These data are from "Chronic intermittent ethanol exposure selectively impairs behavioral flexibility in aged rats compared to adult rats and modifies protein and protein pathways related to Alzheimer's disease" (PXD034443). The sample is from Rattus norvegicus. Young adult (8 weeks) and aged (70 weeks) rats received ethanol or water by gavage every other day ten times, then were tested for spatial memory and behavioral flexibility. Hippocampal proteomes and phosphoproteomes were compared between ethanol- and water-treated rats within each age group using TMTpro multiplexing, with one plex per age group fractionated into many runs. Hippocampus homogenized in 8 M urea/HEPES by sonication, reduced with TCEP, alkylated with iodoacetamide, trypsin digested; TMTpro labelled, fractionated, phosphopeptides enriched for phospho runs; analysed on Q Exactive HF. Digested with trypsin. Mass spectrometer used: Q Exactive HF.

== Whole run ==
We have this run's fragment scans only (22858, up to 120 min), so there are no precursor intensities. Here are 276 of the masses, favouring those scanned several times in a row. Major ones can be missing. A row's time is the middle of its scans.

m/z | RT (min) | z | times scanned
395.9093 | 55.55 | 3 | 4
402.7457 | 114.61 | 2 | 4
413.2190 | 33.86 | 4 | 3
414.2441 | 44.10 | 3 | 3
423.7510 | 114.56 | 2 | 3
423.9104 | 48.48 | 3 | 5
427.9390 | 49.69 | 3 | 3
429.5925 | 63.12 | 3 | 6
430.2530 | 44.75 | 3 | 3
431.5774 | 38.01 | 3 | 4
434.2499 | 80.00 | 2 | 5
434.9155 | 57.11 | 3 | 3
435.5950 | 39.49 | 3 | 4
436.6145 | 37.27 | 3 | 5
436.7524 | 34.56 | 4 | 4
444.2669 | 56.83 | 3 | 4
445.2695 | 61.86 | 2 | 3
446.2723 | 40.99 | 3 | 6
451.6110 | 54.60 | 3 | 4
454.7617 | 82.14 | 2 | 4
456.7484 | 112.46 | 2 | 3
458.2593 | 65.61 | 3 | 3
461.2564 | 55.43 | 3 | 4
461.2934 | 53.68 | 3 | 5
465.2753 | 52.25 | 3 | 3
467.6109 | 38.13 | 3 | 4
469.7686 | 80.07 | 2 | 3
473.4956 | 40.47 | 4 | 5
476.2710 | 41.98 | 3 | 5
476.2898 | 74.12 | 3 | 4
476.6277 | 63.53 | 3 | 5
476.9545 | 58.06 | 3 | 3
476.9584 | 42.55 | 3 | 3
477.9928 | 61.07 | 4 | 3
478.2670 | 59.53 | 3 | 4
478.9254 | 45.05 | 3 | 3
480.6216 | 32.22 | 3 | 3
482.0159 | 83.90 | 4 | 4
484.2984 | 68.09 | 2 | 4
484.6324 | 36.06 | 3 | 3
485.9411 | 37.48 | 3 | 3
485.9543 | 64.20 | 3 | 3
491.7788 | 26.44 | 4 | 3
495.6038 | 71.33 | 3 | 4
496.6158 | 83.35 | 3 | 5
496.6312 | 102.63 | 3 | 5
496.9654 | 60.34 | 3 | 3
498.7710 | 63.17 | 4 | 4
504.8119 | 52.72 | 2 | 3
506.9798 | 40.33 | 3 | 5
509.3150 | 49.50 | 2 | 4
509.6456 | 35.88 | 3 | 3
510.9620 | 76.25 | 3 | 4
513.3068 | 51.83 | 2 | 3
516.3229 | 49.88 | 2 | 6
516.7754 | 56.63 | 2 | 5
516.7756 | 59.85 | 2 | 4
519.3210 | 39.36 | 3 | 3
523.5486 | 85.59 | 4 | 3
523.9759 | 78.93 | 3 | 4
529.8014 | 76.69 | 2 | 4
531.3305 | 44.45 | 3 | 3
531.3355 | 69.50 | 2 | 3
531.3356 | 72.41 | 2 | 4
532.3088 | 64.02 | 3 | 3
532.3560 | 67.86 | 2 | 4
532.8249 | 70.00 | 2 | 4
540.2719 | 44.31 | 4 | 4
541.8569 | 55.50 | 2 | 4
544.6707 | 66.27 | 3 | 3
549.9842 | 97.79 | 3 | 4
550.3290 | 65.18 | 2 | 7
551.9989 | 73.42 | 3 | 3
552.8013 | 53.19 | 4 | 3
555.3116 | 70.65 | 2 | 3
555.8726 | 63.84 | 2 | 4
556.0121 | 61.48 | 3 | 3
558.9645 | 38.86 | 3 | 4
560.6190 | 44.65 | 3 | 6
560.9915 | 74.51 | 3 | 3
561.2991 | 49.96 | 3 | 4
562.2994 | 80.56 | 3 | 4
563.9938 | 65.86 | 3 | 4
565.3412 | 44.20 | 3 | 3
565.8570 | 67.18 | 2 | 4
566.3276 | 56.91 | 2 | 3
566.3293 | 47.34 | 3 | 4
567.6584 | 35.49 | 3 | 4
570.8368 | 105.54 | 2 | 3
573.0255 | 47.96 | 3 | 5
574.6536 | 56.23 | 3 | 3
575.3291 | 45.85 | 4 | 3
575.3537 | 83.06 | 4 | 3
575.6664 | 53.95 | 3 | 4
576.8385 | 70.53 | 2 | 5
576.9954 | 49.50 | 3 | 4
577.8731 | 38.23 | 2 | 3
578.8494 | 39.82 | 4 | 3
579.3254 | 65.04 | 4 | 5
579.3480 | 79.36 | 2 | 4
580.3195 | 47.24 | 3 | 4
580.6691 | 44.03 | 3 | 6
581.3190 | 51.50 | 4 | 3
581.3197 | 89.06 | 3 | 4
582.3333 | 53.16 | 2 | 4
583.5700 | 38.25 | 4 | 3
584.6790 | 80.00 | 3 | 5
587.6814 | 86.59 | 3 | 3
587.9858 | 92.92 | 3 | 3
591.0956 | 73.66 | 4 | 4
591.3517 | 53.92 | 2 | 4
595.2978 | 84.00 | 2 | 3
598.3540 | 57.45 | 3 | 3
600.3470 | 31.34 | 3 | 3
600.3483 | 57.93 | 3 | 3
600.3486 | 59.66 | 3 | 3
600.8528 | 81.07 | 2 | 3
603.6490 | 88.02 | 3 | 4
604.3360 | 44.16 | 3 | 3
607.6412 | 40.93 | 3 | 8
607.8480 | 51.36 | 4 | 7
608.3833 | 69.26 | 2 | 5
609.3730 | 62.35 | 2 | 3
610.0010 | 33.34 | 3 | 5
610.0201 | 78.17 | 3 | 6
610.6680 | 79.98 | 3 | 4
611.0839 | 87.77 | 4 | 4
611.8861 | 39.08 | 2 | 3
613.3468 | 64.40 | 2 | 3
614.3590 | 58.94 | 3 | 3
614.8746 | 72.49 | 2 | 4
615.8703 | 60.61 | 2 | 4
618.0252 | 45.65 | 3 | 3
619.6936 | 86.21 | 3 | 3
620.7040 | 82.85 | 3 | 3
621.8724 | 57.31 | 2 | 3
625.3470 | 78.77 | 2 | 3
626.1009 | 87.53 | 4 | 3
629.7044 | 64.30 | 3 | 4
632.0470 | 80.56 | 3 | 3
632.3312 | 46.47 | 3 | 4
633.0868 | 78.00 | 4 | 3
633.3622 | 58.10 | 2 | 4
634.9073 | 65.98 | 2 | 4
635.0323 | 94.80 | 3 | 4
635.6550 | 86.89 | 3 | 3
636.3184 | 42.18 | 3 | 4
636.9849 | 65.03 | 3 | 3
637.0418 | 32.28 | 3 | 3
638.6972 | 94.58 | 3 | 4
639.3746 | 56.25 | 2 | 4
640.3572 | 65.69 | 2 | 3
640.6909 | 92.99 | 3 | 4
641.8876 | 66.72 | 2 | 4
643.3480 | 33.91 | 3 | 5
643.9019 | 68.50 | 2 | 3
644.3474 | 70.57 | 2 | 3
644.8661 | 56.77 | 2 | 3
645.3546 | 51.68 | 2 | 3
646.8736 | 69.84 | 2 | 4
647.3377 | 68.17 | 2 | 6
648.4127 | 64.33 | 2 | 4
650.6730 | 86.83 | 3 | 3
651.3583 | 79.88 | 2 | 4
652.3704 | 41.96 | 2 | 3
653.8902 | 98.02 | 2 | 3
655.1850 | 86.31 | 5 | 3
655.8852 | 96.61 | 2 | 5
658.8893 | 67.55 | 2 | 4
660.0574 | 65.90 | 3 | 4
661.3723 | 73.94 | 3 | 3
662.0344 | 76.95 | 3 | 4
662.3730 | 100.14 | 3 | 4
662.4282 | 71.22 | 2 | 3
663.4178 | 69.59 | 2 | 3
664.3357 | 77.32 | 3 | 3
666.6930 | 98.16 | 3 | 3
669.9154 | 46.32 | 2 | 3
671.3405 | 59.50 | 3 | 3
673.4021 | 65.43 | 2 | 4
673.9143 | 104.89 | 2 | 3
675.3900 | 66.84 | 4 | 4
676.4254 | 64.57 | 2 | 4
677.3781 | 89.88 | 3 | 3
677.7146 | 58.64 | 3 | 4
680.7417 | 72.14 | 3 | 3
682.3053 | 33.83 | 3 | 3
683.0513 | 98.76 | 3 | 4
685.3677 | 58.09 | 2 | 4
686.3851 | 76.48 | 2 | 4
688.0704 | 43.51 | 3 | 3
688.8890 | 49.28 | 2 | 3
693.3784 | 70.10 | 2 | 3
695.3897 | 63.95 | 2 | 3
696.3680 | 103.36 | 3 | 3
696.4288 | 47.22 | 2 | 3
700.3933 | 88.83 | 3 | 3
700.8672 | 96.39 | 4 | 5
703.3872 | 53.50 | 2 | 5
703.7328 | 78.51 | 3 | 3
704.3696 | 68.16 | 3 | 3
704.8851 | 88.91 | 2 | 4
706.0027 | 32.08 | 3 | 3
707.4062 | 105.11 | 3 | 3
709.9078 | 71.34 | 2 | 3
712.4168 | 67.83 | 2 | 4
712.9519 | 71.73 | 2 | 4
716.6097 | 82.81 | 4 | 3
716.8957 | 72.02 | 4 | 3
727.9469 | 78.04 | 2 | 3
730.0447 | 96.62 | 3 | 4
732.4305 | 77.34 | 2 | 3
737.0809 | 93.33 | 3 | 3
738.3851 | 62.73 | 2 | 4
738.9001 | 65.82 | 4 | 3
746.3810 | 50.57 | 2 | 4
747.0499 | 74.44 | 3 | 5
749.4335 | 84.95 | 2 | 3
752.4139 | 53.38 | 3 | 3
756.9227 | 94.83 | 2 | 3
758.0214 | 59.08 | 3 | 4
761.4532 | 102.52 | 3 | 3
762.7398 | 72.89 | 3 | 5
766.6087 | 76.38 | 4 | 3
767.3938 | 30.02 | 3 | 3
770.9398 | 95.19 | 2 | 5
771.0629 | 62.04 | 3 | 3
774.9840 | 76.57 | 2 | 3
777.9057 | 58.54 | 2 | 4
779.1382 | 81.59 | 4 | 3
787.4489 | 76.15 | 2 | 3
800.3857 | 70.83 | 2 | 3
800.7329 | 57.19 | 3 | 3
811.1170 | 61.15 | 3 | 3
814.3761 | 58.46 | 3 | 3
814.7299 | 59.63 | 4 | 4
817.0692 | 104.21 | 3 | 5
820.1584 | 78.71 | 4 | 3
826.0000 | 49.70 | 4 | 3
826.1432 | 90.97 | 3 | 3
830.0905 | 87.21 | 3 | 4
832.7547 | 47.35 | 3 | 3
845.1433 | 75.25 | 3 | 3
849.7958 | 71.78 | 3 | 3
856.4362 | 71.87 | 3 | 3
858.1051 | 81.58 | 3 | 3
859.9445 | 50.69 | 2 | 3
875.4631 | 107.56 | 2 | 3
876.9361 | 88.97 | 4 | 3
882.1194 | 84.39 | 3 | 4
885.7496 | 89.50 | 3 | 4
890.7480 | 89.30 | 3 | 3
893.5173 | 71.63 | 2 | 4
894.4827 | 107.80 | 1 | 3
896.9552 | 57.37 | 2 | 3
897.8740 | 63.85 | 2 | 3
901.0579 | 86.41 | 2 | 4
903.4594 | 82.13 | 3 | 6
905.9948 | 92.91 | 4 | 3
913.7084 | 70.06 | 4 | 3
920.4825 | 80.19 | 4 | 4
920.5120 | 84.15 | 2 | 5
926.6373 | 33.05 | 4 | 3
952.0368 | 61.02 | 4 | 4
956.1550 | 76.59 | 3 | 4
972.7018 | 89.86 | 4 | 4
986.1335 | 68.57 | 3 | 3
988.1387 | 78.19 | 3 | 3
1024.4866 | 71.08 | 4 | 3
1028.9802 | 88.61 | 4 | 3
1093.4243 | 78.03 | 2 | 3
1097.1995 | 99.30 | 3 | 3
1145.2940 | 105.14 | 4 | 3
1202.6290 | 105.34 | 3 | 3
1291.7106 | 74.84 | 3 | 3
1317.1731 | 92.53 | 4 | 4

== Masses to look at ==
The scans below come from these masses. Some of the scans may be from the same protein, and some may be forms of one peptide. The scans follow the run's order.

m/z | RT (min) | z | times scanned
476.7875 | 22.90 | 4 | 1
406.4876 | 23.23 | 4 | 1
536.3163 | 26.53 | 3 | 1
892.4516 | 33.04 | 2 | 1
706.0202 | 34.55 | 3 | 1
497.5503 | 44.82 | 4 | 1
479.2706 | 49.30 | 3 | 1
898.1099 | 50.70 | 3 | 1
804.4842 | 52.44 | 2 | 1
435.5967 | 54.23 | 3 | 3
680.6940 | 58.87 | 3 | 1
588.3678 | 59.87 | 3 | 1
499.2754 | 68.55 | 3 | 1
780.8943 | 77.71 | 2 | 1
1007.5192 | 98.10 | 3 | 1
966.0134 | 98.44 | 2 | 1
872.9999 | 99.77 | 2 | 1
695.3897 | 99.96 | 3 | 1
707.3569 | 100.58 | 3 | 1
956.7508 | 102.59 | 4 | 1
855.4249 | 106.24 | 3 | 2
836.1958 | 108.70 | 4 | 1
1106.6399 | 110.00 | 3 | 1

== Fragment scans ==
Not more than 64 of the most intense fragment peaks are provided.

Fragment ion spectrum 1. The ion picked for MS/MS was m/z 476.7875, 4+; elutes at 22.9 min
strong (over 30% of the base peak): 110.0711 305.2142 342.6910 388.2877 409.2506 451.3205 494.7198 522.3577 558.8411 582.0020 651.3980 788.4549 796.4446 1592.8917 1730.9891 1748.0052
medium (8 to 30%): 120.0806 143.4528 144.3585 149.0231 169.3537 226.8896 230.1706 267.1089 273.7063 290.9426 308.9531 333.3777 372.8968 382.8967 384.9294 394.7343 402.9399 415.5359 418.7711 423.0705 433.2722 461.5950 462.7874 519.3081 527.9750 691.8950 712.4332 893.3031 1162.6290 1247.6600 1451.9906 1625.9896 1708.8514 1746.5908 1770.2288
Assignments: 110.07 (imm H), 305.21 (whole tag), 342.69 (b3++), 372.90 (b4+++), 394.73 (y4++), 433.27 (b1+), 451.32 (y1+), 461.60 (b6+++), 522.36 (y2+), 558.84 (b4++), 651.40 (y3+), 691.90 (b6++), 788.45 (y4+)
Plausible peptides:
* (tmtpro)-QHNK(tmtpro)HEAK(tmtpro), 99%

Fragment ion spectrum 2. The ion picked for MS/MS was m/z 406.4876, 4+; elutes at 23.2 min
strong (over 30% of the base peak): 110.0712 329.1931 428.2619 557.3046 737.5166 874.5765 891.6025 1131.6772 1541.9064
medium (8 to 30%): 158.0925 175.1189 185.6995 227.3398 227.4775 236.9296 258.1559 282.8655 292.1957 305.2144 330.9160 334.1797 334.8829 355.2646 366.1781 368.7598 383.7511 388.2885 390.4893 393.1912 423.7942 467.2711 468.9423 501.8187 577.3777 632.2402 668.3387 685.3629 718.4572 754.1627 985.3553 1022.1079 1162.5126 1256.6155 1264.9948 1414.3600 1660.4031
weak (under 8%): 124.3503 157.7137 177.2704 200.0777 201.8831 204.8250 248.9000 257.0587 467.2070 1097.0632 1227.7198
Assignments: 110.07 (imm H), 158.09 (y1-NH3+), 175.12 (y1+), 258.16 (y2-CH4SO+), 292.20 (b2+++), 305.21 (whole tag), 329.19 (y3-CH4SO+), 334.88 (b3+++), 366.18 (y6-H2O++), 390.49 (parent-CH4SO++++), 393.19 (y3+), 428.26 (y4-CH4SO+), 501.82 (b3++), 557.30 (y5-CH4SO+), 685.36 (y6-CH4SO+), 737.52 (b1+), 874.58 (b2+), 1131.68 (b4+)
Plausible peptides:
* (tmtpro)-K(tmtpro)HQEVAM(ox)R, 95%

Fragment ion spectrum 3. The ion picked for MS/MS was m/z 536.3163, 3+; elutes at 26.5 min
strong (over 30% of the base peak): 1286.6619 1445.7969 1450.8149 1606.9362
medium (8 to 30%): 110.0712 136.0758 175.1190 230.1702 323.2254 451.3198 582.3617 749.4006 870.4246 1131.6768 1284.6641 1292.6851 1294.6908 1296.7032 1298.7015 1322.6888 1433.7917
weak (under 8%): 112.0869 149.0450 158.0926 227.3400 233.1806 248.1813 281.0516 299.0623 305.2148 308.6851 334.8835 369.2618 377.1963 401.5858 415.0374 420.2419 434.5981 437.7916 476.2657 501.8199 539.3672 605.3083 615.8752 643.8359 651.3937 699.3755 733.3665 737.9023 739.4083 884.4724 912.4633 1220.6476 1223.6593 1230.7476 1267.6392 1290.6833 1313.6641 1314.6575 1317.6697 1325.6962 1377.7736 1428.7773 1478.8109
Relative to scan 2, this peptide measures about 15.99 Da lighter. The peaks in common include scan 2's b3++, b4+ and y1+. Shifted by that mass: that scan's y3+ to 377.20.
Assignments: 110.07 (imm H), 112.09 (imm R-NH3), 158.09 (y1-NH3+), 175.12 (y1+), 305.21 (whole tag), 369.26 (b1++), 377.20 (y3+), 437.79 (b2++), 476.27 (y4+), 501.82 (b3++), 605.31 (y5+), 615.88 (b5++), 651.39 (b6++), 733.37 (y6+), 870.42 (y7+), 1131.68 (b4+), 1230.75 (b5+), 1606.94 (parent+)
Plausible peptides:
* (tmtpro)-K(tmtpro)HQEVAMR, 99%

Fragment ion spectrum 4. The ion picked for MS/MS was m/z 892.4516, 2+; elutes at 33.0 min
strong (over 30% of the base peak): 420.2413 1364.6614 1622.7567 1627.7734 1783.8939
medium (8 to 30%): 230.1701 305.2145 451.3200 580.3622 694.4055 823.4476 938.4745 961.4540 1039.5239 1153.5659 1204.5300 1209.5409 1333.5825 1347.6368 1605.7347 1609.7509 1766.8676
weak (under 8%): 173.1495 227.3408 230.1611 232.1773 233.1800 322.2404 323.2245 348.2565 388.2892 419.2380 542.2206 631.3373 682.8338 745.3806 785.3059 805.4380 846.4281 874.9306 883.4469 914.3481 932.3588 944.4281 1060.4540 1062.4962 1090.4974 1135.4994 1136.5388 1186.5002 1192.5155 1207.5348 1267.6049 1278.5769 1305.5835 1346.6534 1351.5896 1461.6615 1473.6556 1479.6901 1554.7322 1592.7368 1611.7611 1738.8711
Assignments: 305.21 (whole tag), 420.24 (b1+), 451.32 (y1+), 542.22 (int. PNNTD), 580.36 (y2+), 631.34 (b3+), 682.83 (y9++), 694.41 (y3+), 745.38 (b4+), 805.44 (y4-H2O+), 823.45 (y4+), 846.43 (b5+), 883.45 (parent-H2O++), 938.47 (y5+), 944.43 (b6-NH3+), 961.45 (b6+), 1039.52 (y6+), 1062.50 (a7+), 1090.50 (b7+), 1136.54 (y7-NH3+), 1153.57 (y7+), 1204.53 (b8+), 1267.60 (y8+), 1305.58 (a9+), 1333.58 (b9+), 1346.65 (y9-H2O+), 1347.64 (y9-NH3+), 1364.66 (y9+), 1783.89 (parent+)
Plausible peptides:
* (tmtpro)-DPNNTDENEK(tmtpro), 99%

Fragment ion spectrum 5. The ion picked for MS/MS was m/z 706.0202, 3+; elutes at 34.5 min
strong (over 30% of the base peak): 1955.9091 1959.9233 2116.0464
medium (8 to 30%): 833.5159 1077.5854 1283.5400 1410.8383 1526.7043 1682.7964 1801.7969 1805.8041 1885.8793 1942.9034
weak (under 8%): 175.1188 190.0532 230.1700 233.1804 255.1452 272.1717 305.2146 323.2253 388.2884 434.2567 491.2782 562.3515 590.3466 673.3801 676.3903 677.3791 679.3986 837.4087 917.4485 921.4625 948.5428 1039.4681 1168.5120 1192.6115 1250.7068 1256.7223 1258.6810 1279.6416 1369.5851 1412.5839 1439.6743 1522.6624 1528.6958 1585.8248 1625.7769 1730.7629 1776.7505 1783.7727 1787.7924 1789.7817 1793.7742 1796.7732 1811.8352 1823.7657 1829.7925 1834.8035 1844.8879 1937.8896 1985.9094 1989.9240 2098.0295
Assignments: 175.12 (y1+), 255.15 (y2-NH3+), 272.17 (y2+), 305.21 (whole tag), 434.26 (b1+), 491.28 (b2+), 562.35 (a3+), 590.35 (b3+), 677.38 (b4+), 833.52 (y4+), 837.41 (b5+), 948.54 (y5+), 1039.47 (b7+), 1077.59 (y6+), 1168.51 (b8+), 1192.61 (y7+), 1279.64 (y8+), 1283.54 (b9+), 1412.58 (b10+), 1439.67 (y9+), 1526.70 (y10+), 1625.78 (y11+), 1682.80 (y12+), 1844.89 (b11+), 2116.05 (parent+)
Plausible peptides:
* (tmtpro)-EGVSC(cam)SDEDEK(tmtpro)PR, 99%

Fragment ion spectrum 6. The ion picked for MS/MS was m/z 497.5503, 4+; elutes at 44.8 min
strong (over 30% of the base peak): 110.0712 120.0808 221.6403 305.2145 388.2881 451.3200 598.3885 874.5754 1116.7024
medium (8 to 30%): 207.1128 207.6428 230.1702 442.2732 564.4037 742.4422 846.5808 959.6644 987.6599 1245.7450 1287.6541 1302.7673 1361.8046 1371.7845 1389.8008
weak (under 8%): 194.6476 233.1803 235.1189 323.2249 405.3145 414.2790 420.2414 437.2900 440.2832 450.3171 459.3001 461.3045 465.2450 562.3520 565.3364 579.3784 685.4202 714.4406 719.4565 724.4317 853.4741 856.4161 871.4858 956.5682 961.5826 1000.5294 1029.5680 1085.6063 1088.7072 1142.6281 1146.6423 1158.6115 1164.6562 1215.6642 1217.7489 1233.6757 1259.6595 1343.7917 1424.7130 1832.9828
Assignments: 110.07 (imm H), 120.08 (imm F), 221.64 (b1++), 305.21 (whole tag), 414.28 (a1+), 442.27 (b1+), 451.32 (y1+), 598.39 (y2+), 685.42 (y3+), 724.43 (y4-H2O+), 742.44 (y4+), 846.58 (a2+), 853.47 (y5-H2O+), 871.49 (y5+), 874.58 (b2+), 959.66 (a3+), 987.66 (b3+), 1000.53 (y6+), 1088.71 (a4+), 1116.70 (b4+), 1217.75 (a5+), 1245.75 (b5+), 1302.77 (b6+), 1361.80 (a7+), 1371.78 (b7-H2O+), 1389.80 (b7+)
Plausible peptides:
* (tmtpro)-HK(tmtpro)LEEGSFK(tmtpro), 99%

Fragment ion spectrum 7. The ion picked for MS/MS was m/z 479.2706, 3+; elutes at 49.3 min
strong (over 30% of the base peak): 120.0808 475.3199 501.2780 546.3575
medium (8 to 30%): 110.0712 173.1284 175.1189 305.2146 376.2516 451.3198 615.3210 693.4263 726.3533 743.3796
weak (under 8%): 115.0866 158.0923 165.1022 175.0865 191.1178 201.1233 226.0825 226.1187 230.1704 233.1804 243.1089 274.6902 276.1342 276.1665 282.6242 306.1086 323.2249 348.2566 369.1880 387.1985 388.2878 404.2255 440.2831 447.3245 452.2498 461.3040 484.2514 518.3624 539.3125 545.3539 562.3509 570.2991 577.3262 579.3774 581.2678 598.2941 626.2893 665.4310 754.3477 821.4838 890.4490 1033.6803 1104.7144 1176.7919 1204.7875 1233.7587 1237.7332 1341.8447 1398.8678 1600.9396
Assignments: 120.08 (imm F), 158.09 (y1-NH3+), 175.12 (y1+), 226.12 (int. PQ), 243.11 (int. QN), 276.13 (int. FQ), 276.17 (y2+), 305.21 (whole tag), 348.26 (a1+), 376.25 (b1+), 387.20 (y3-NH3+), 404.23 (y3+), 447.32 (a2+), 475.32 (b2+), 484.25 (y4-NH3+), 501.28 (y4+), 518.36 (a3+), 546.36 (b3+), 598.29 (y5-NH3+), 615.32 (y5+), 665.43 (a4+), 693.43 (b4+), 726.35 (y6-NH3+), 743.38 (y6+), 821.48 (b5+), 890.45 (y7+)
Plausible peptides:
* (tmtpro)-AVAFQNPQTR, 99%

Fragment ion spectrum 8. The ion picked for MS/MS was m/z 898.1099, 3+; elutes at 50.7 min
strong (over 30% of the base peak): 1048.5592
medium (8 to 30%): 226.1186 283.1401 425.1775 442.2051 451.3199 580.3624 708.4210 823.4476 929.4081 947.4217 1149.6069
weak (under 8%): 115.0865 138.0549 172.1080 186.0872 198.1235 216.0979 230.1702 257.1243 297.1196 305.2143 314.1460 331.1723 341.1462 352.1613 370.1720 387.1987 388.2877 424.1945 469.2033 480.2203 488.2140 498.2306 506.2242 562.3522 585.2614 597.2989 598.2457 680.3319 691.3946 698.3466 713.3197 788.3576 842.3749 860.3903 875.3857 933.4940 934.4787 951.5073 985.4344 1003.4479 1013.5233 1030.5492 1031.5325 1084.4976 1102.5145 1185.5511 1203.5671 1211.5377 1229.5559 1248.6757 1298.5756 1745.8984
Assignments: 186.09 (b2+), 198.12 (int. QP-CO), 216.10 (int. QS), 226.12 (int. QP), 257.12 (b3+), 283.14 (int. GQP), 297.12 (b4-NH3+), 305.21 (whole tag), 314.15 (b4+), 341.15 (int. PQD), 370.17 (int. GQPS), 424.19 (b5-H2O+), 425.18 (b5-NH3+), 442.21 (b5+), 451.32 (y1+), 469.20 (int. PQDQ), 498.23 (int. PGQSQ), 506.22 (int. PSSFS), 562.35 (y2-H2O+), 580.36 (y2+), 597.30 (int. PGQSQV), 598.25 (int. PQDQE), 691.39 (y3-NH3+), 708.42 (y3+), 713.32 (b8+), 823.45 (y4+), 842.37 (b9-H2O+), 860.39 (b9+), 929.41 (b10-H2O+), 933.49 (y5-H2O+), 934.48 (y5-NH3+), 947.42 (b10+), 951.51 (y5+), 1030.55 (y6-H2O+), 1031.53 (y6-NH3+), 1048.56 (y6+), 1149.61 (y7+), 1211.54 (b13-H2O+), 1229.56 (b13+), 1248.68 (y8+), 1298.58 (b14-H2O+), 1745.90 (y13+)
Plausible peptides:
* QGAGQPSSFSPGQSQVTPQDQEK(tmtpro), 99%

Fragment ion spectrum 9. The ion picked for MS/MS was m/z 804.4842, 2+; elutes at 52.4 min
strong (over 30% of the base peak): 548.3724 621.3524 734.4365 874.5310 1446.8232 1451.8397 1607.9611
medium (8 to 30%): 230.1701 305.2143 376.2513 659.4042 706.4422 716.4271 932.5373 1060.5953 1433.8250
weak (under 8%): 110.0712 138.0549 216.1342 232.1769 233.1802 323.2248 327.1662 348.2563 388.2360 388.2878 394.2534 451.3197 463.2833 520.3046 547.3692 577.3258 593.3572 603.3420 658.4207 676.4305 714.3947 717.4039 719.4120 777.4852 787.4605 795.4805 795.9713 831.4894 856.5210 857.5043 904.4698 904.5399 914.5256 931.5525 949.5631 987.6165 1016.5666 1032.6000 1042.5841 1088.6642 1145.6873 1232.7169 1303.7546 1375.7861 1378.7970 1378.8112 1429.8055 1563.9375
Assignments: 305.21 (whole tag), 327.17 (int. PTQ), 348.26 (a1+), 376.25 (b1+), 451.32 (y1+), 463.28 (b2+), 520.30 (b3+), 548.37 (y2+), 593.36 (a4+), 603.34 (b4-H2O+), 621.35 (b4+), 658.42 (y3-H2O+), 659.40 (y3-NH3+), 676.43 (y3+), 706.44 (a5+), 716.43 (b5-H2O+), 734.44 (b5+), 777.49 (y4+), 795.48 (parent-H2O++), 795.97 (parent-NH3++), 831.49 (b6+), 856.52 (y5-H2O+), 857.50 (y5-NH3+), 874.53 (y5+), 904.54 (a7+), 914.53 (b7-H2O+), 932.54 (b7+), 987.62 (y6+), 1032.60 (a8+), 1042.58 (b8-H2O+), 1060.60 (b8+), 1088.66 (y7+), 1145.69 (y8+), 1232.72 (y9+), 1607.96 (parent+)
Plausible peptides:
* (tmtpro)-ASGTLPTQPK(tmtpro), 99%

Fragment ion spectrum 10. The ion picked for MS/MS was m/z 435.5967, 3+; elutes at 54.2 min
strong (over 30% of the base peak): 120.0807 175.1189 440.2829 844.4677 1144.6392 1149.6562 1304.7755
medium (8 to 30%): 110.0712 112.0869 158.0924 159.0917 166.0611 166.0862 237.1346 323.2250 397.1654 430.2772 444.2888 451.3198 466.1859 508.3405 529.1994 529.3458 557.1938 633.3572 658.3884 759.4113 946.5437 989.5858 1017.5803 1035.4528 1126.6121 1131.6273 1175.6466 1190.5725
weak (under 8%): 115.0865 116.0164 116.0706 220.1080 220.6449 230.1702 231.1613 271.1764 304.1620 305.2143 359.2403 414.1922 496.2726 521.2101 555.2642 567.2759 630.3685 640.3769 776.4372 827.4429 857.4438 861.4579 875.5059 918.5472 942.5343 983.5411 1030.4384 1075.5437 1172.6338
Assignments: 112.09 (imm R-NH3), 158.09 (y1-NH3+), 159.09 (imm W), 175.12 (y1+), 231.16 (b1++), 271.18 (y2-NH3+), 305.21 (whole tag), 359.24 (y3+), 430.28 (y4+), 529.35 (y5+), 630.37 (b2-NH3+), 640.38 (y6-H2O+), 658.39 (y6+), 759.41 (b3-NH3+), 776.44 (b3+), 827.44 (y7-NH3+), 844.47 (y7+), 875.51 (b4+), 918.55 (a5+), 946.54 (b5+), 989.59 (a6+), 1017.58 (b6+), 1304.78 (parent+)
Plausible peptides:
* (tmtpro)-RWEVAALR, 99%

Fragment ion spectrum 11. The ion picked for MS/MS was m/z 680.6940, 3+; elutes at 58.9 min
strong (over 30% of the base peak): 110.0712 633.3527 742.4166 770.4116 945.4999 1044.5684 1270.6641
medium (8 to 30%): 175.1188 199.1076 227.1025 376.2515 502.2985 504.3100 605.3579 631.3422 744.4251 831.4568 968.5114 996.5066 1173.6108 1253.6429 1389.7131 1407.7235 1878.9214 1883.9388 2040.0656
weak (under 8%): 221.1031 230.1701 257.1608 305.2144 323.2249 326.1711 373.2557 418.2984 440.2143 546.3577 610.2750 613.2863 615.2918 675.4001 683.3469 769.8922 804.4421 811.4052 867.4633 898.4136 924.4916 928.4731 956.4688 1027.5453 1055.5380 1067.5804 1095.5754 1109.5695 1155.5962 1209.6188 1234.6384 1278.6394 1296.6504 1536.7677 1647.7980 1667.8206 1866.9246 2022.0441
Assignments: 110.07 (imm H), 175.12 (y1+), 199.11 (int. PE-CO), 227.10 (int. PE), 257.16 (y2-NH3+), 305.21 (whole tag), 326.17 (int. PEV), 373.26 (y3+), 376.25 (b1+), 440.21 (int. PEVN), 502.30 (y4+), 504.31 (b2+), 605.36 (a3+), 631.34 (y5+), 633.35 (b3+), 742.42 (a4+), 744.43 (y6+), 769.89 (b11++), 770.41 (b4+), 831.46 (y7+), 867.46 (b5+), 928.47 (y8-NH3+), 945.50 (y8+), 968.51 (a6+), 996.51 (b6+), 1027.55 (y9-NH3+), 1044.57 (y9+), 1067.58 (a7+), 1095.58 (b7+), 1155.60 (y10-H2O+), 1173.61 (y10+), 1209.62 (b8+), 1253.64 (y11-NH3+), 1270.66 (y11+), 1278.64 (b9-H2O+), 1296.65 (b9+), 1389.71 (y12-H2O+), 1407.72 (y12+), 1536.77 (y13+), 1647.80 (y14-NH3+), 1667.82 (b12+), 2040.07 (parent+)
Plausible peptides:
* (tmtpro)-AQEHPEVNSLEEVVR, 99%

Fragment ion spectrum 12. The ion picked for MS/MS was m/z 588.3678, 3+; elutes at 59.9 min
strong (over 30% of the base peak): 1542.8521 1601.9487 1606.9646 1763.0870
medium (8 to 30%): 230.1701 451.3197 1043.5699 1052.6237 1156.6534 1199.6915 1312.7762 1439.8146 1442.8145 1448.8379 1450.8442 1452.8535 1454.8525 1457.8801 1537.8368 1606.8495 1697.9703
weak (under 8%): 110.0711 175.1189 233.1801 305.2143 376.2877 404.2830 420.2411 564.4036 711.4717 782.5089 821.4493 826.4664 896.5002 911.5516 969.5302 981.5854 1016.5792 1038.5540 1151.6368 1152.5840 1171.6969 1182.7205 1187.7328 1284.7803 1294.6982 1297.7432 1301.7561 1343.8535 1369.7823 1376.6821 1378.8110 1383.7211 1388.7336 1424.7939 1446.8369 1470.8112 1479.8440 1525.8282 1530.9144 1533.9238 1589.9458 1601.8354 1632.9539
Assignments: 305.21 (whole tag), 420.24 (b1+), 451.32 (y1+), 564.40 (y2+), 711.47 (y3+), 782.51 (y4+), 911.55 (y5+), 981.59 (b3+), 1052.62 (b4+), 1171.70 (a5+), 1199.69 (b5+), 1284.78 (a6+), 1312.78 (b6+), 1343.85 (y6+), 1763.09 (parent+)
Plausible peptides:
* (tmtpro)-DK(tmtpro)EAFIK(tmtpro), 90%

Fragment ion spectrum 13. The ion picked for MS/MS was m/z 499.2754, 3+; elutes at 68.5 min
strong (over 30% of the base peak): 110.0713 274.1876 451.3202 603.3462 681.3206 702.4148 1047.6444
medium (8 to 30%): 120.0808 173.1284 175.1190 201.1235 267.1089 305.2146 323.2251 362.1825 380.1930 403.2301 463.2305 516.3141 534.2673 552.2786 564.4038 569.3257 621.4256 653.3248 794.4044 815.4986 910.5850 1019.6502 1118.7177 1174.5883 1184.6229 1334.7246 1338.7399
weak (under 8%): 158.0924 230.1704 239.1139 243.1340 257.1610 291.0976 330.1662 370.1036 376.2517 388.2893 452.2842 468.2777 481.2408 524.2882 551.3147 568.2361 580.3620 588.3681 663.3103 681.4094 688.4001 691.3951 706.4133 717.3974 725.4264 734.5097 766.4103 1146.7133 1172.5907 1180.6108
Assignments: 110.07 (imm H), 158.09 (y1-NH3+), 173.13 (int. SL-CO), 175.12 (y1+), 201.12 (int. SL), 239.11 (a2+), 243.13 (int. EI), 257.16 (y2-NH3+), 267.11 (b2+), 274.19 (y2+), 330.17 (int. SLE), 362.18 (b3-H2O+), 380.19 (b3+), 403.23 (y3+), 463.23 (b4-H2O+), 481.24 (b4+), 516.31 (y4+), 534.27 (b5-H2O+), 552.28 (b5+), 603.35 (y5+), 653.32 (a6+), 663.31 (b6-H2O+), 681.32 (b6+), 702.41 (y6+), 766.41 (a7+), 794.40 (b7+), 815.50 (y7+)
Plausible peptides:
* HEITAEIVSLEVR, 99%

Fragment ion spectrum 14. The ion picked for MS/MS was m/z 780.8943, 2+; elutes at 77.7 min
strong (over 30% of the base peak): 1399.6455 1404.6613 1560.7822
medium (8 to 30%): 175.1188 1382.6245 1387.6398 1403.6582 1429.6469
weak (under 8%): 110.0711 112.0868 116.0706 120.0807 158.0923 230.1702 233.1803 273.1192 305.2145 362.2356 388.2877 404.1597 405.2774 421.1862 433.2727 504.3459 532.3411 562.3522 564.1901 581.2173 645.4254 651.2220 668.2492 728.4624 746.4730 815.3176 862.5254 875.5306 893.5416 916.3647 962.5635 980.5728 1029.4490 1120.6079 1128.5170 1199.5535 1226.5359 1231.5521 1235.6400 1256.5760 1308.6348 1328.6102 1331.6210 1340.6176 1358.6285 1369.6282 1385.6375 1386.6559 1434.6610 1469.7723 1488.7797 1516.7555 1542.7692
Assignments: 112.09 (imm R-NH3), 120.08 (imm F), 158.09 (y1-NH3+), 175.12 (y1+), 273.12 (y2-NH3+), 305.21 (whole tag), 362.24 (b1+), 404.16 (y3-NH3+), 405.28 (a2+), 421.19 (y3+), 433.27 (b2+), 504.35 (a3+), 532.34 (b3+), 564.19 (y4-NH3+), 581.22 (y4+), 645.43 (b4+), 651.22 (y5-NH3+), 668.25 (y5+), 728.46 (b5-H2O+), 746.47 (b5+), 815.32 (y6+), 875.53 (b6-H2O+), 893.54 (b6+), 916.36 (y7+), 962.56 (b7-H2O+), 980.57 (b7+), 1029.45 (y8+), 1128.52 (y9+), 1199.55 (y10+), 1560.78 (parent+)
Plausible peptides:
* (tmtpro)-GAVLTFSC(cam)MDR, 99%

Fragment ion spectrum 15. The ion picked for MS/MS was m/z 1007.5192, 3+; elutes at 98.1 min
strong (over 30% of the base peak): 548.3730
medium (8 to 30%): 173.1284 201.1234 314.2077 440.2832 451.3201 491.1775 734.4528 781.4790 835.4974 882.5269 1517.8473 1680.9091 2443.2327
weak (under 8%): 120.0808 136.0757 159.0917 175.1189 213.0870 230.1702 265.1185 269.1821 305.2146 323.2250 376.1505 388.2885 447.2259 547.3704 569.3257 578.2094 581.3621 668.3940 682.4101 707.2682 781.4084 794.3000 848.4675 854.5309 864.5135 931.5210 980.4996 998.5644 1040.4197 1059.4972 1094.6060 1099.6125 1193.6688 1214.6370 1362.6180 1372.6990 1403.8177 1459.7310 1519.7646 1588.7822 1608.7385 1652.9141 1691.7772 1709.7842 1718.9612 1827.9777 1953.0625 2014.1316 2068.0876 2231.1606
Assignments: 120.08 (imm F), 136.08 (imm Y), 159.09 (imm W), 173.13 (int. SL-CO), 201.12 (int. SL), 213.09 (int. PD), 265.12 (int. YT), 305.21 (whole tag), 376.15 (int. PDY), 451.32 (y1+), 491.18 (int. PDYD), 548.37 (y2+), 578.21 (int. PDYDS), 734.45 (y3+), 781.41 (y10++), 781.48 (b4+), 835.50 (y4+), 854.53 (a5+), 864.51 (b5-H2O+), 882.53 (b5+), 998.56 (y5+), 1094.61 (b7+), 1099.61 (y6+), 1214.64 (y7+), 1372.70 (b9+), 1459.73 (b10+), 1588.78 (b11-H2O+)
Plausible peptides:
* (tmtpro)-SLIYTPDYDSFSLDTYTWPK(tmtpro), 98%

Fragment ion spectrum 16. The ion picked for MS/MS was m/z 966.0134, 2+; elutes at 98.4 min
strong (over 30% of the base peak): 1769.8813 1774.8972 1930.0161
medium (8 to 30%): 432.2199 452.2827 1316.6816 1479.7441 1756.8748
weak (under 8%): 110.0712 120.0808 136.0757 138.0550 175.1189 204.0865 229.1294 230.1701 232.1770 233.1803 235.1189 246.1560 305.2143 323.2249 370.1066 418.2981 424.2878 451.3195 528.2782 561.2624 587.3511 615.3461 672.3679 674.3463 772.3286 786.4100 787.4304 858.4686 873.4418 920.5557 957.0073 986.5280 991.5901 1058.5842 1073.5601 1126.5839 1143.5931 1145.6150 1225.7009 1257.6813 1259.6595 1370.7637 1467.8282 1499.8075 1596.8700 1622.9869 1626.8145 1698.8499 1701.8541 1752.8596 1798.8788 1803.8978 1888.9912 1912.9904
Assignments: 120.08 (imm F), 136.08 (imm Y), 175.12 (y1+), 229.13 (y2-NH3+), 246.16 (y2+), 305.21 (whole tag), 424.29 (a1+), 432.22 (y4+), 452.28 (b1+), 561.26 (y5+), 587.35 (a2+), 615.35 (b2+), 672.37 (b3+), 674.35 (y6+), 786.41 (b4+), 787.43 (y7+), 858.47 (y8+), 873.44 (b5+), 957.01 (parent-H2O++), 986.53 (b6+), 1058.58 (y10+), 1073.56 (b7+), 1126.58 (b8-H2O+), 1145.62 (y11+), 1257.68 (b9+), 1259.66 (y12+), 1316.68 (y13+), 1370.76 (b10+), 1479.74 (y14+), 1499.81 (b11+)
Plausible peptides:
* (tmtpro)-FYGNSLSAILEGEAR, 99%

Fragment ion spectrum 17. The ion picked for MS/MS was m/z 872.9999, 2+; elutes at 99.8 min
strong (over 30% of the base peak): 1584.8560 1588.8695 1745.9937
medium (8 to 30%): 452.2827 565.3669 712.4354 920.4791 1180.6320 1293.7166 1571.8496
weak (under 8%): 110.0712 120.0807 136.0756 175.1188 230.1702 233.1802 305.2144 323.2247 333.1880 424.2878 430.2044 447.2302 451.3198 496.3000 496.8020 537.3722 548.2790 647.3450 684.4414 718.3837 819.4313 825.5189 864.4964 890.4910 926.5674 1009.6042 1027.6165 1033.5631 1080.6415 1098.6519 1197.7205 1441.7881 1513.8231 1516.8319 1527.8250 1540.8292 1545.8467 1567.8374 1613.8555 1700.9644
Assignments: 120.08 (imm F), 175.12 (y1+), 305.21 (whole tag), 333.19 (y3+), 424.29 (a1+), 430.20 (y4-NH3+), 447.23 (y4+), 452.28 (b1+), 537.37 (a2+), 548.28 (y5+), 565.37 (b2+), 647.35 (y6+), 684.44 (a3+), 712.44 (b3+), 718.38 (y7+), 819.43 (y8+), 825.52 (b4+), 920.48 (y9+), 926.57 (b5+), 1009.60 (b6-H2O+), 1027.62 (b6+), 1033.56 (y10+), 1080.64 (b7-H2O+), 1098.65 (b7+), 1180.63 (y11+), 1197.72 (b8+), 1293.72 (y12+)
Plausible peptides:
* (tmtpro)-FIFLTTAVTNSAR, 99%

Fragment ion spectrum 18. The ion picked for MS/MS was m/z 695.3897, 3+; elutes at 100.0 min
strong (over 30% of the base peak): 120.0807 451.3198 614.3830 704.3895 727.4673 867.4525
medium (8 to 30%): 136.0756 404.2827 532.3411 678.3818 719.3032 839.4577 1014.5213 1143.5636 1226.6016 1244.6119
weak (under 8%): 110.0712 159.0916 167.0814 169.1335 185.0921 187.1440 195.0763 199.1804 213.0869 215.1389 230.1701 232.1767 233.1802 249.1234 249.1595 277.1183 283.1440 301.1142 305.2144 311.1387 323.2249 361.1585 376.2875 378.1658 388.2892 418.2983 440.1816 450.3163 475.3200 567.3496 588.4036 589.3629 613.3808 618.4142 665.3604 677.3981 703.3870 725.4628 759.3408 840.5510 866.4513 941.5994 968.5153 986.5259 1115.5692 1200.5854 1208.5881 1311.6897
Assignments: 120.08 (imm F), 136.08 (imm Y), 187.14 (int. TL-CO), 215.14 (int. TL), 249.12 (int. FE-CO), 277.12 (int. FE), 283.14 (int. YF-CO), 301.11 (int. QGD), 305.21 (whole tag), 311.14 (int. YF), 376.29 (a1+), 378.17 (int. FET), 404.28 (b1+), 440.18 (int. YFE), 451.32 (y1+), 532.34 (b2+), 589.36 (b3+), 614.38 (y2+), 704.39 (b4+), 727.47 (y3+), 839.46 (a5+), 840.55 (y4+), 867.45 (b5+), 941.60 (y5+), 986.53 (a6+), 1014.52 (b6+), 1115.57 (a7+), 1143.56 (b7+), 1226.60 (b8-H2O+), 1244.61 (b8+)
Plausible peptides:
* (tmtpro)-VQGDYFETLLYK(tmtpro), 99%

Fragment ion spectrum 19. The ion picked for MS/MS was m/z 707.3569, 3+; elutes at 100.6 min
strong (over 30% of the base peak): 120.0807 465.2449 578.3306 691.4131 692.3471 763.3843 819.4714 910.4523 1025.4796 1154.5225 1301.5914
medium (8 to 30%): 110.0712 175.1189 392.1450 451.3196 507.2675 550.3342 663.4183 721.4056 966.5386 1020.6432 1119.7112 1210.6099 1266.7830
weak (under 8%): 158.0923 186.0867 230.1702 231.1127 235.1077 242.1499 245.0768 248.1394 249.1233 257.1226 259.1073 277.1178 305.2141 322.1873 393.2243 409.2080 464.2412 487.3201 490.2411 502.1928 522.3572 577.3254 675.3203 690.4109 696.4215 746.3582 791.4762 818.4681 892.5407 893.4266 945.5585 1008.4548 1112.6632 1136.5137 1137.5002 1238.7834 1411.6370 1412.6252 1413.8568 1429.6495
Assignments: 120.08 (imm F), 158.09 (y1-NH3+), 175.12 (y1+), 186.09 (int. AN), 242.15 (int. IQ), 245.08 (int. ED), 249.12 (int. FE-CO), 257.12 (int. ANA), 259.11 (int. FE-H2O), 277.12 (int. FE), 305.21 (whole tag), 322.19 (y2+), 392.15 (int. FED), 393.22 (y3+), 465.24 (b1+), 490.24 (y4-NH3+), 507.27 (y4+), 550.33 (a2+), 578.33 (b2+), 663.42 (a3+), 675.32 (y6-NH3+), 691.41 (b3+), 692.35 (y6+), 746.36 (y7-NH3+), 763.38 (y7+), 791.48 (a4+), 819.47 (b4+), 893.43 (y8-NH3+), 910.45 (y8+), 966.54 (b5+), 1008.45 (y9-NH3+), 1025.48 (y9+), 1136.51 (y10-H2O+), 1137.50 (y10-NH3+), 1154.52 (y10+), 1210.61 (b7+), 1301.59 (y11+), 1411.64 (y12-H2O+), 1412.63 (y12-NH3+), 1429.65 (y12+)
Plausible peptides:
* (tmtpro)-C(cam)LIQFEDFANANAFR, 99%

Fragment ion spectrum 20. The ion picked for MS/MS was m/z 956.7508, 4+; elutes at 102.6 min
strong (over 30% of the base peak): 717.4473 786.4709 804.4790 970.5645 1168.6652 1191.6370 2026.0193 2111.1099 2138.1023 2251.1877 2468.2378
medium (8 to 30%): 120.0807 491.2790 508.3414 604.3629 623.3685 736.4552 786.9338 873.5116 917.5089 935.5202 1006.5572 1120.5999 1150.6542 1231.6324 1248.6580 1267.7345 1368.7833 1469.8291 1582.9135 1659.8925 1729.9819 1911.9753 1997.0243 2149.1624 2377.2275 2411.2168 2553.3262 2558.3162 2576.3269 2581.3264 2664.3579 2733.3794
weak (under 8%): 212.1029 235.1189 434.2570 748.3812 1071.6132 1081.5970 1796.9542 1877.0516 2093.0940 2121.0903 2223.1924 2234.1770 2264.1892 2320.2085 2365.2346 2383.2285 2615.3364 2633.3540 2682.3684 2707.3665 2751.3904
Assignments: 120.08 (imm F), 212.10 (int. PN), 235.12 (int. PH), 434.26 (b1+), 491.28 (b2+), 508.34 (y2+), 604.36 (b3+), 623.37 (y3+), 717.45 (b4+), 736.46 (y4+), 786.47 (b5-H2O+), 804.48 (b5+), 873.51 (y5+), 917.51 (b6-H2O+), 935.52 (b6+), 970.56 (y6+), 1006.56 (b7+), 1071.61 (y7+), 1120.60 (b8+), 1150.65 (y8-H2O+), 1168.67 (y8+), 1191.64 (b9+), 1231.63 (b10-NH3+), 1248.66 (b10+), 1267.73 (y9+), 1368.78 (y10+), 1469.83 (y11+), 1582.91 (y12+), 1729.98 (y13+), 1877.05 (y14+), 2149.16 (y17+), 2264.19 (y18+), 2365.23 (y19+), 2558.32 (y21-H2O+), 2576.33 (y21+), 2615.34 (y22-H2O+), 2633.35 (y22+)
Plausible peptides:
* (tmtpro)-EGLLSMANAGPNTN(deam)GSQFFITTVPTPHLDGK(tmtpro), 85%
* (tmtpro)-EGLLSMANAGPN(deam)TNGSQFFITTVPTPHLDGK(tmtpro), 5%

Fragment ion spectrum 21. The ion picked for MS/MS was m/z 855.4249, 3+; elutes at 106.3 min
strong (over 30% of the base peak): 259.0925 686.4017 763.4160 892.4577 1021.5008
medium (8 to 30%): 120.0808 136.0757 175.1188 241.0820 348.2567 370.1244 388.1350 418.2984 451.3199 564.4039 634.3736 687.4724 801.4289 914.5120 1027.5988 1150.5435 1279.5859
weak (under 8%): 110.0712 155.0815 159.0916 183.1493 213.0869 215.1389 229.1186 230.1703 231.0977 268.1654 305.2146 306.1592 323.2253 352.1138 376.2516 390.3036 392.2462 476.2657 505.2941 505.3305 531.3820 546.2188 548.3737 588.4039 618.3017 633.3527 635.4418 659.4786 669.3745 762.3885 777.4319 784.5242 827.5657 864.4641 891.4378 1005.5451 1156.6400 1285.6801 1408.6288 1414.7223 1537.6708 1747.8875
Assignments: 175.12 (y1+), 213.09 (int. DP), 229.12 (int. LD), 231.10 (int. EE-CO), 241.08 (int. EE-H2O), 259.09 (int. EE), 268.17 (int. PLG), 305.21 (whole tag), 306.16 (y2+), 370.12 (int. EEE-H2O), 388.14 (int. EEE), 392.25 (b1+), 476.27 (y4+), 505.29 (y9-H2O++), 505.33 (b2+), 634.37 (b3+), 669.37 (y6-NH3+), 686.40 (y6+), 763.42 (b4+), 801.43 (y7+), 864.46 (a5+), 892.46 (b5+), 914.51 (y8+), 1021.50 (b6+), 1027.60 (y9+), 1150.54 (b7+), 1156.64 (y10+), 1279.59 (b8+), 1285.68 (y11+), 1408.63 (b9+), 1414.72 (y12+), 1537.67 (b10+)
Plausible peptides:
* (tmtpro)-SLEEEEEEEEILDPLGIMR, 99%

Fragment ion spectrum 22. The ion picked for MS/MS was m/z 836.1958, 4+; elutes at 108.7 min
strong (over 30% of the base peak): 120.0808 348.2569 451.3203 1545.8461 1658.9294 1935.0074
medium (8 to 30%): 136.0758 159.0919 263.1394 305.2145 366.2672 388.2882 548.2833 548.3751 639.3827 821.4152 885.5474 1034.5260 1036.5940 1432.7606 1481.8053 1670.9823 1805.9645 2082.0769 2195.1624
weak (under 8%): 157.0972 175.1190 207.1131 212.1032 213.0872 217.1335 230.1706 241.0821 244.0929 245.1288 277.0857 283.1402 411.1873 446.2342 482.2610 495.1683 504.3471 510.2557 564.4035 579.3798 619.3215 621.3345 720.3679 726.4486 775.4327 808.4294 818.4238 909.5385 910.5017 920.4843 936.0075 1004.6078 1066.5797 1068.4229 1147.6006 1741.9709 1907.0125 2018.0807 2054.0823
Assignments: 120.08 (imm F), 175.12 (y1+), 277.09 (int. M(ox)E), 305.21 (whole tag), 548.28 (y4+), 619.32 (y5+), 720.37 (y6+), 821.42 (y7+), 920.48 (y8+), 1034.53 (y9+), 1147.60 (y10+), 1432.76 (b10+), 1545.85 (b11+), 1658.93 (b12+), 1741.97 (b13-CH4SO+), 1805.96 (b13+), 1907.01 (a14+), 1935.01 (b14+), 2018.08 (b15-CH4SO+), 2054.08 (a15+), 2082.08 (b15+), 2195.16 (b16+)
Plausible peptides:
* (tmtpro)-TVEGIRDDIEILM(ox)EFLLNVTTAPEFR, 99%

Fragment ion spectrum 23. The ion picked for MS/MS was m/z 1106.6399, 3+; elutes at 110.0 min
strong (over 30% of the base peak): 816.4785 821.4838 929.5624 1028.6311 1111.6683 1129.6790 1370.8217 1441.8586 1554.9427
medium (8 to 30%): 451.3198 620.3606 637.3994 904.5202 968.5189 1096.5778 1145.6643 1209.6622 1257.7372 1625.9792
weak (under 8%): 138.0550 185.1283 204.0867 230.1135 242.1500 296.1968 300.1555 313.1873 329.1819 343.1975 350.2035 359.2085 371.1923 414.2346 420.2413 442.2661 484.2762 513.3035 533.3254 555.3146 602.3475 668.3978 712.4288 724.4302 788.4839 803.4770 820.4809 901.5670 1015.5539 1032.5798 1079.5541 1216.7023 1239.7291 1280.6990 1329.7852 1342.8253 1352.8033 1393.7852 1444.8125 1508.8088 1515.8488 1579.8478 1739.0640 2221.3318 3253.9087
Assignments: 185.13 (int. LA), 230.11 (int. TQ), 242.15 (int. QL), 300.16 (int. IAD), 313.19 (int. QLA), 329.18 (int. VTQ), 343.20 (int. TQL), 371.19 (int. AIAD), 414.23 (int. TQLA), 420.24 (b1+), 442.27 (int. IVTQ), 451.32 (y1+), 533.33 (b2+), 602.35 (b3-H2O+), 620.36 (b3+), 637.40 (y2+), 724.43 (y3+), 788.48 (a5+), 803.48 (y4-H2O+), 816.48 (b5+), 821.48 (y4+), 901.57 (a6+), 904.52 (y5-CH4SO+), 929.56 (b6+), 968.52 (y5+), 1028.63 (b7+), 1032.58 (y6-CH4SO+), 1079.55 (y6-NH3+), 1096.58 (y6+), 1111.67 (b8-H2O+), 1129.68 (b8+), 1145.66 (y7-CH4SO+), 1209.66 (y7+), 1216.70 (y8-CH4SO+), 1239.73 (b9-H2O+), 1257.74 (b9+), 1280.70 (y8+), 1329.79 (y9-CH4SO+), 1342.83 (a10+), 1352.80 (b10-H2O+), 1370.82 (b10+), 1393.79 (y9+), 1441.86 (b11+), 1444.81 (y10-CH4SO+), 1508.81 (y10+), 1515.85 (y11-CH4SO+), 1554.94 (b12+), 1579.85 (y11+), 1625.98 (b13+), 1739.06 (b14+)
Plausible peptides:
* (tmtpro)-DLSPVIVTQLALAIADLALQM(ox)PSWK(tmtpro), 99%

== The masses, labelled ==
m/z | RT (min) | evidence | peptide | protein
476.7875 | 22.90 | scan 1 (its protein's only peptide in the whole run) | (tmtpro)-QHNK(tmtpro)HEAK(tmtpro) | Vps16 (rests on one peptide)
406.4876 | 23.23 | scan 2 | (tmtpro)-K(tmtpro)HQEVAM(ox)R | HCLS1-binding protein 3 (A6HAL7)
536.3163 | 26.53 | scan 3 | (tmtpro)-K(tmtpro)HQEVAMR | HCLS1-binding protein 3 (A6HAL7)
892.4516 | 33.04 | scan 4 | (tmtpro)-DPNNTDENEK(tmtpro) | Stxbp5l
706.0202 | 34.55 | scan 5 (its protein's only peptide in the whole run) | (tmtpro)-EGVSC(cam)SDEDEK(tmtpro)PR | Emsy (rests on one peptide)
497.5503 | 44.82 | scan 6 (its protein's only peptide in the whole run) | (tmtpro)-HK(tmtpro)LEEGSFK(tmtpro) | Tceal1 (rests on one peptide)
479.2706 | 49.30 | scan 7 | (tmtpro)-AVAFQNPQTR | Uqcrc2
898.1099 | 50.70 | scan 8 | QGAGQPSSFSPGQSQVTPQDQEK(tmtpro) | Cstf2t
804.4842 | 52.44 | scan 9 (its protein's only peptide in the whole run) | (tmtpro)-ASGTLPTQPK(tmtpro) | Eif4enif1 (rests on one peptide)
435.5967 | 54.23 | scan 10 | (tmtpro)-RWEVAALR | Uqcrc2
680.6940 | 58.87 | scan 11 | (tmtpro)-AQEHPEVNSLEEVVR | Me3
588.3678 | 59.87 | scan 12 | (tmtpro)-DK(tmtpro)EAFIK(tmtpro) | Me3
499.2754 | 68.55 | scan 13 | HEITAEIVSLEVR | Stxbp5l
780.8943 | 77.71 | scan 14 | (tmtpro)-GAVLTFSC(cam)MDR | Stxbp5l
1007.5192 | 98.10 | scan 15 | (tmtpro)-SLIYTPDYDSFSLDTYTWPK(tmtpro) | Me3
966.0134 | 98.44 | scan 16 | (tmtpro)-FYGNSLSAILEGEAR | Osbpl8
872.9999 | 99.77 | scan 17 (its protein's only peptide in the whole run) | (tmtpro)-FIFLTTAVTNSAR | Vps33b (rests on one peptide)
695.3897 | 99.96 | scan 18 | (tmtpro)-VQGDYFETLLYK(tmtpro) | Fam91a1
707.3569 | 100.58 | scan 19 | (tmtpro)-C(cam)LIQFEDFANANAFR | Me3
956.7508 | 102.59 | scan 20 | (tmtpro)-EGLLSMANAGPNTN(deam)GSQFFITTVPTPHLDGK(tmtpro) (site uncertain) | Ppid
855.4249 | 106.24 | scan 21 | (tmtpro)-SLEEEEEEEEILDPLGIMR | HCLS1-binding protein 3 (A6HAL7)
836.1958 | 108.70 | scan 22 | (tmtpro)-TVEGIRDDIEILM(ox)EFLLNVTTAPEFR | Uqcrc2
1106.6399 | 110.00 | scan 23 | (tmtpro)-DLSPVIVTQLALAIADLALQM(ox)PSWK(tmtpro) | Tnpo3

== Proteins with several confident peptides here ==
- Scans 2, 3 and 21: 2 peptides of HCLS1-binding protein 3 (RGD1311331_predicted, A6HAL7). These scans cover residues 191-209 and 215-222 of its 395 residues.
- Scans 4, 13 and 14: 3 peptides of Syntaxin binding protein 5L (Stxbp5l, D3ZU84). These scans cover residues 545-557, 893-903 and 917-926 of its 1185 residues.
- Scans 7, 10 and 22: 3 peptides of Cytochrome b-c1 complex subunit 2, mitochondrial (Uqcrc2, P32551). These scans cover residues 121-154 and 162-171 of its 452 residues.
- Scans 11, 12, 15 and 19: 4 peptides of Malic enzyme (Me3, A0A0G2K4C6). These scans cover residues 329-343, 444-458 and 624-650 of its 658 residues.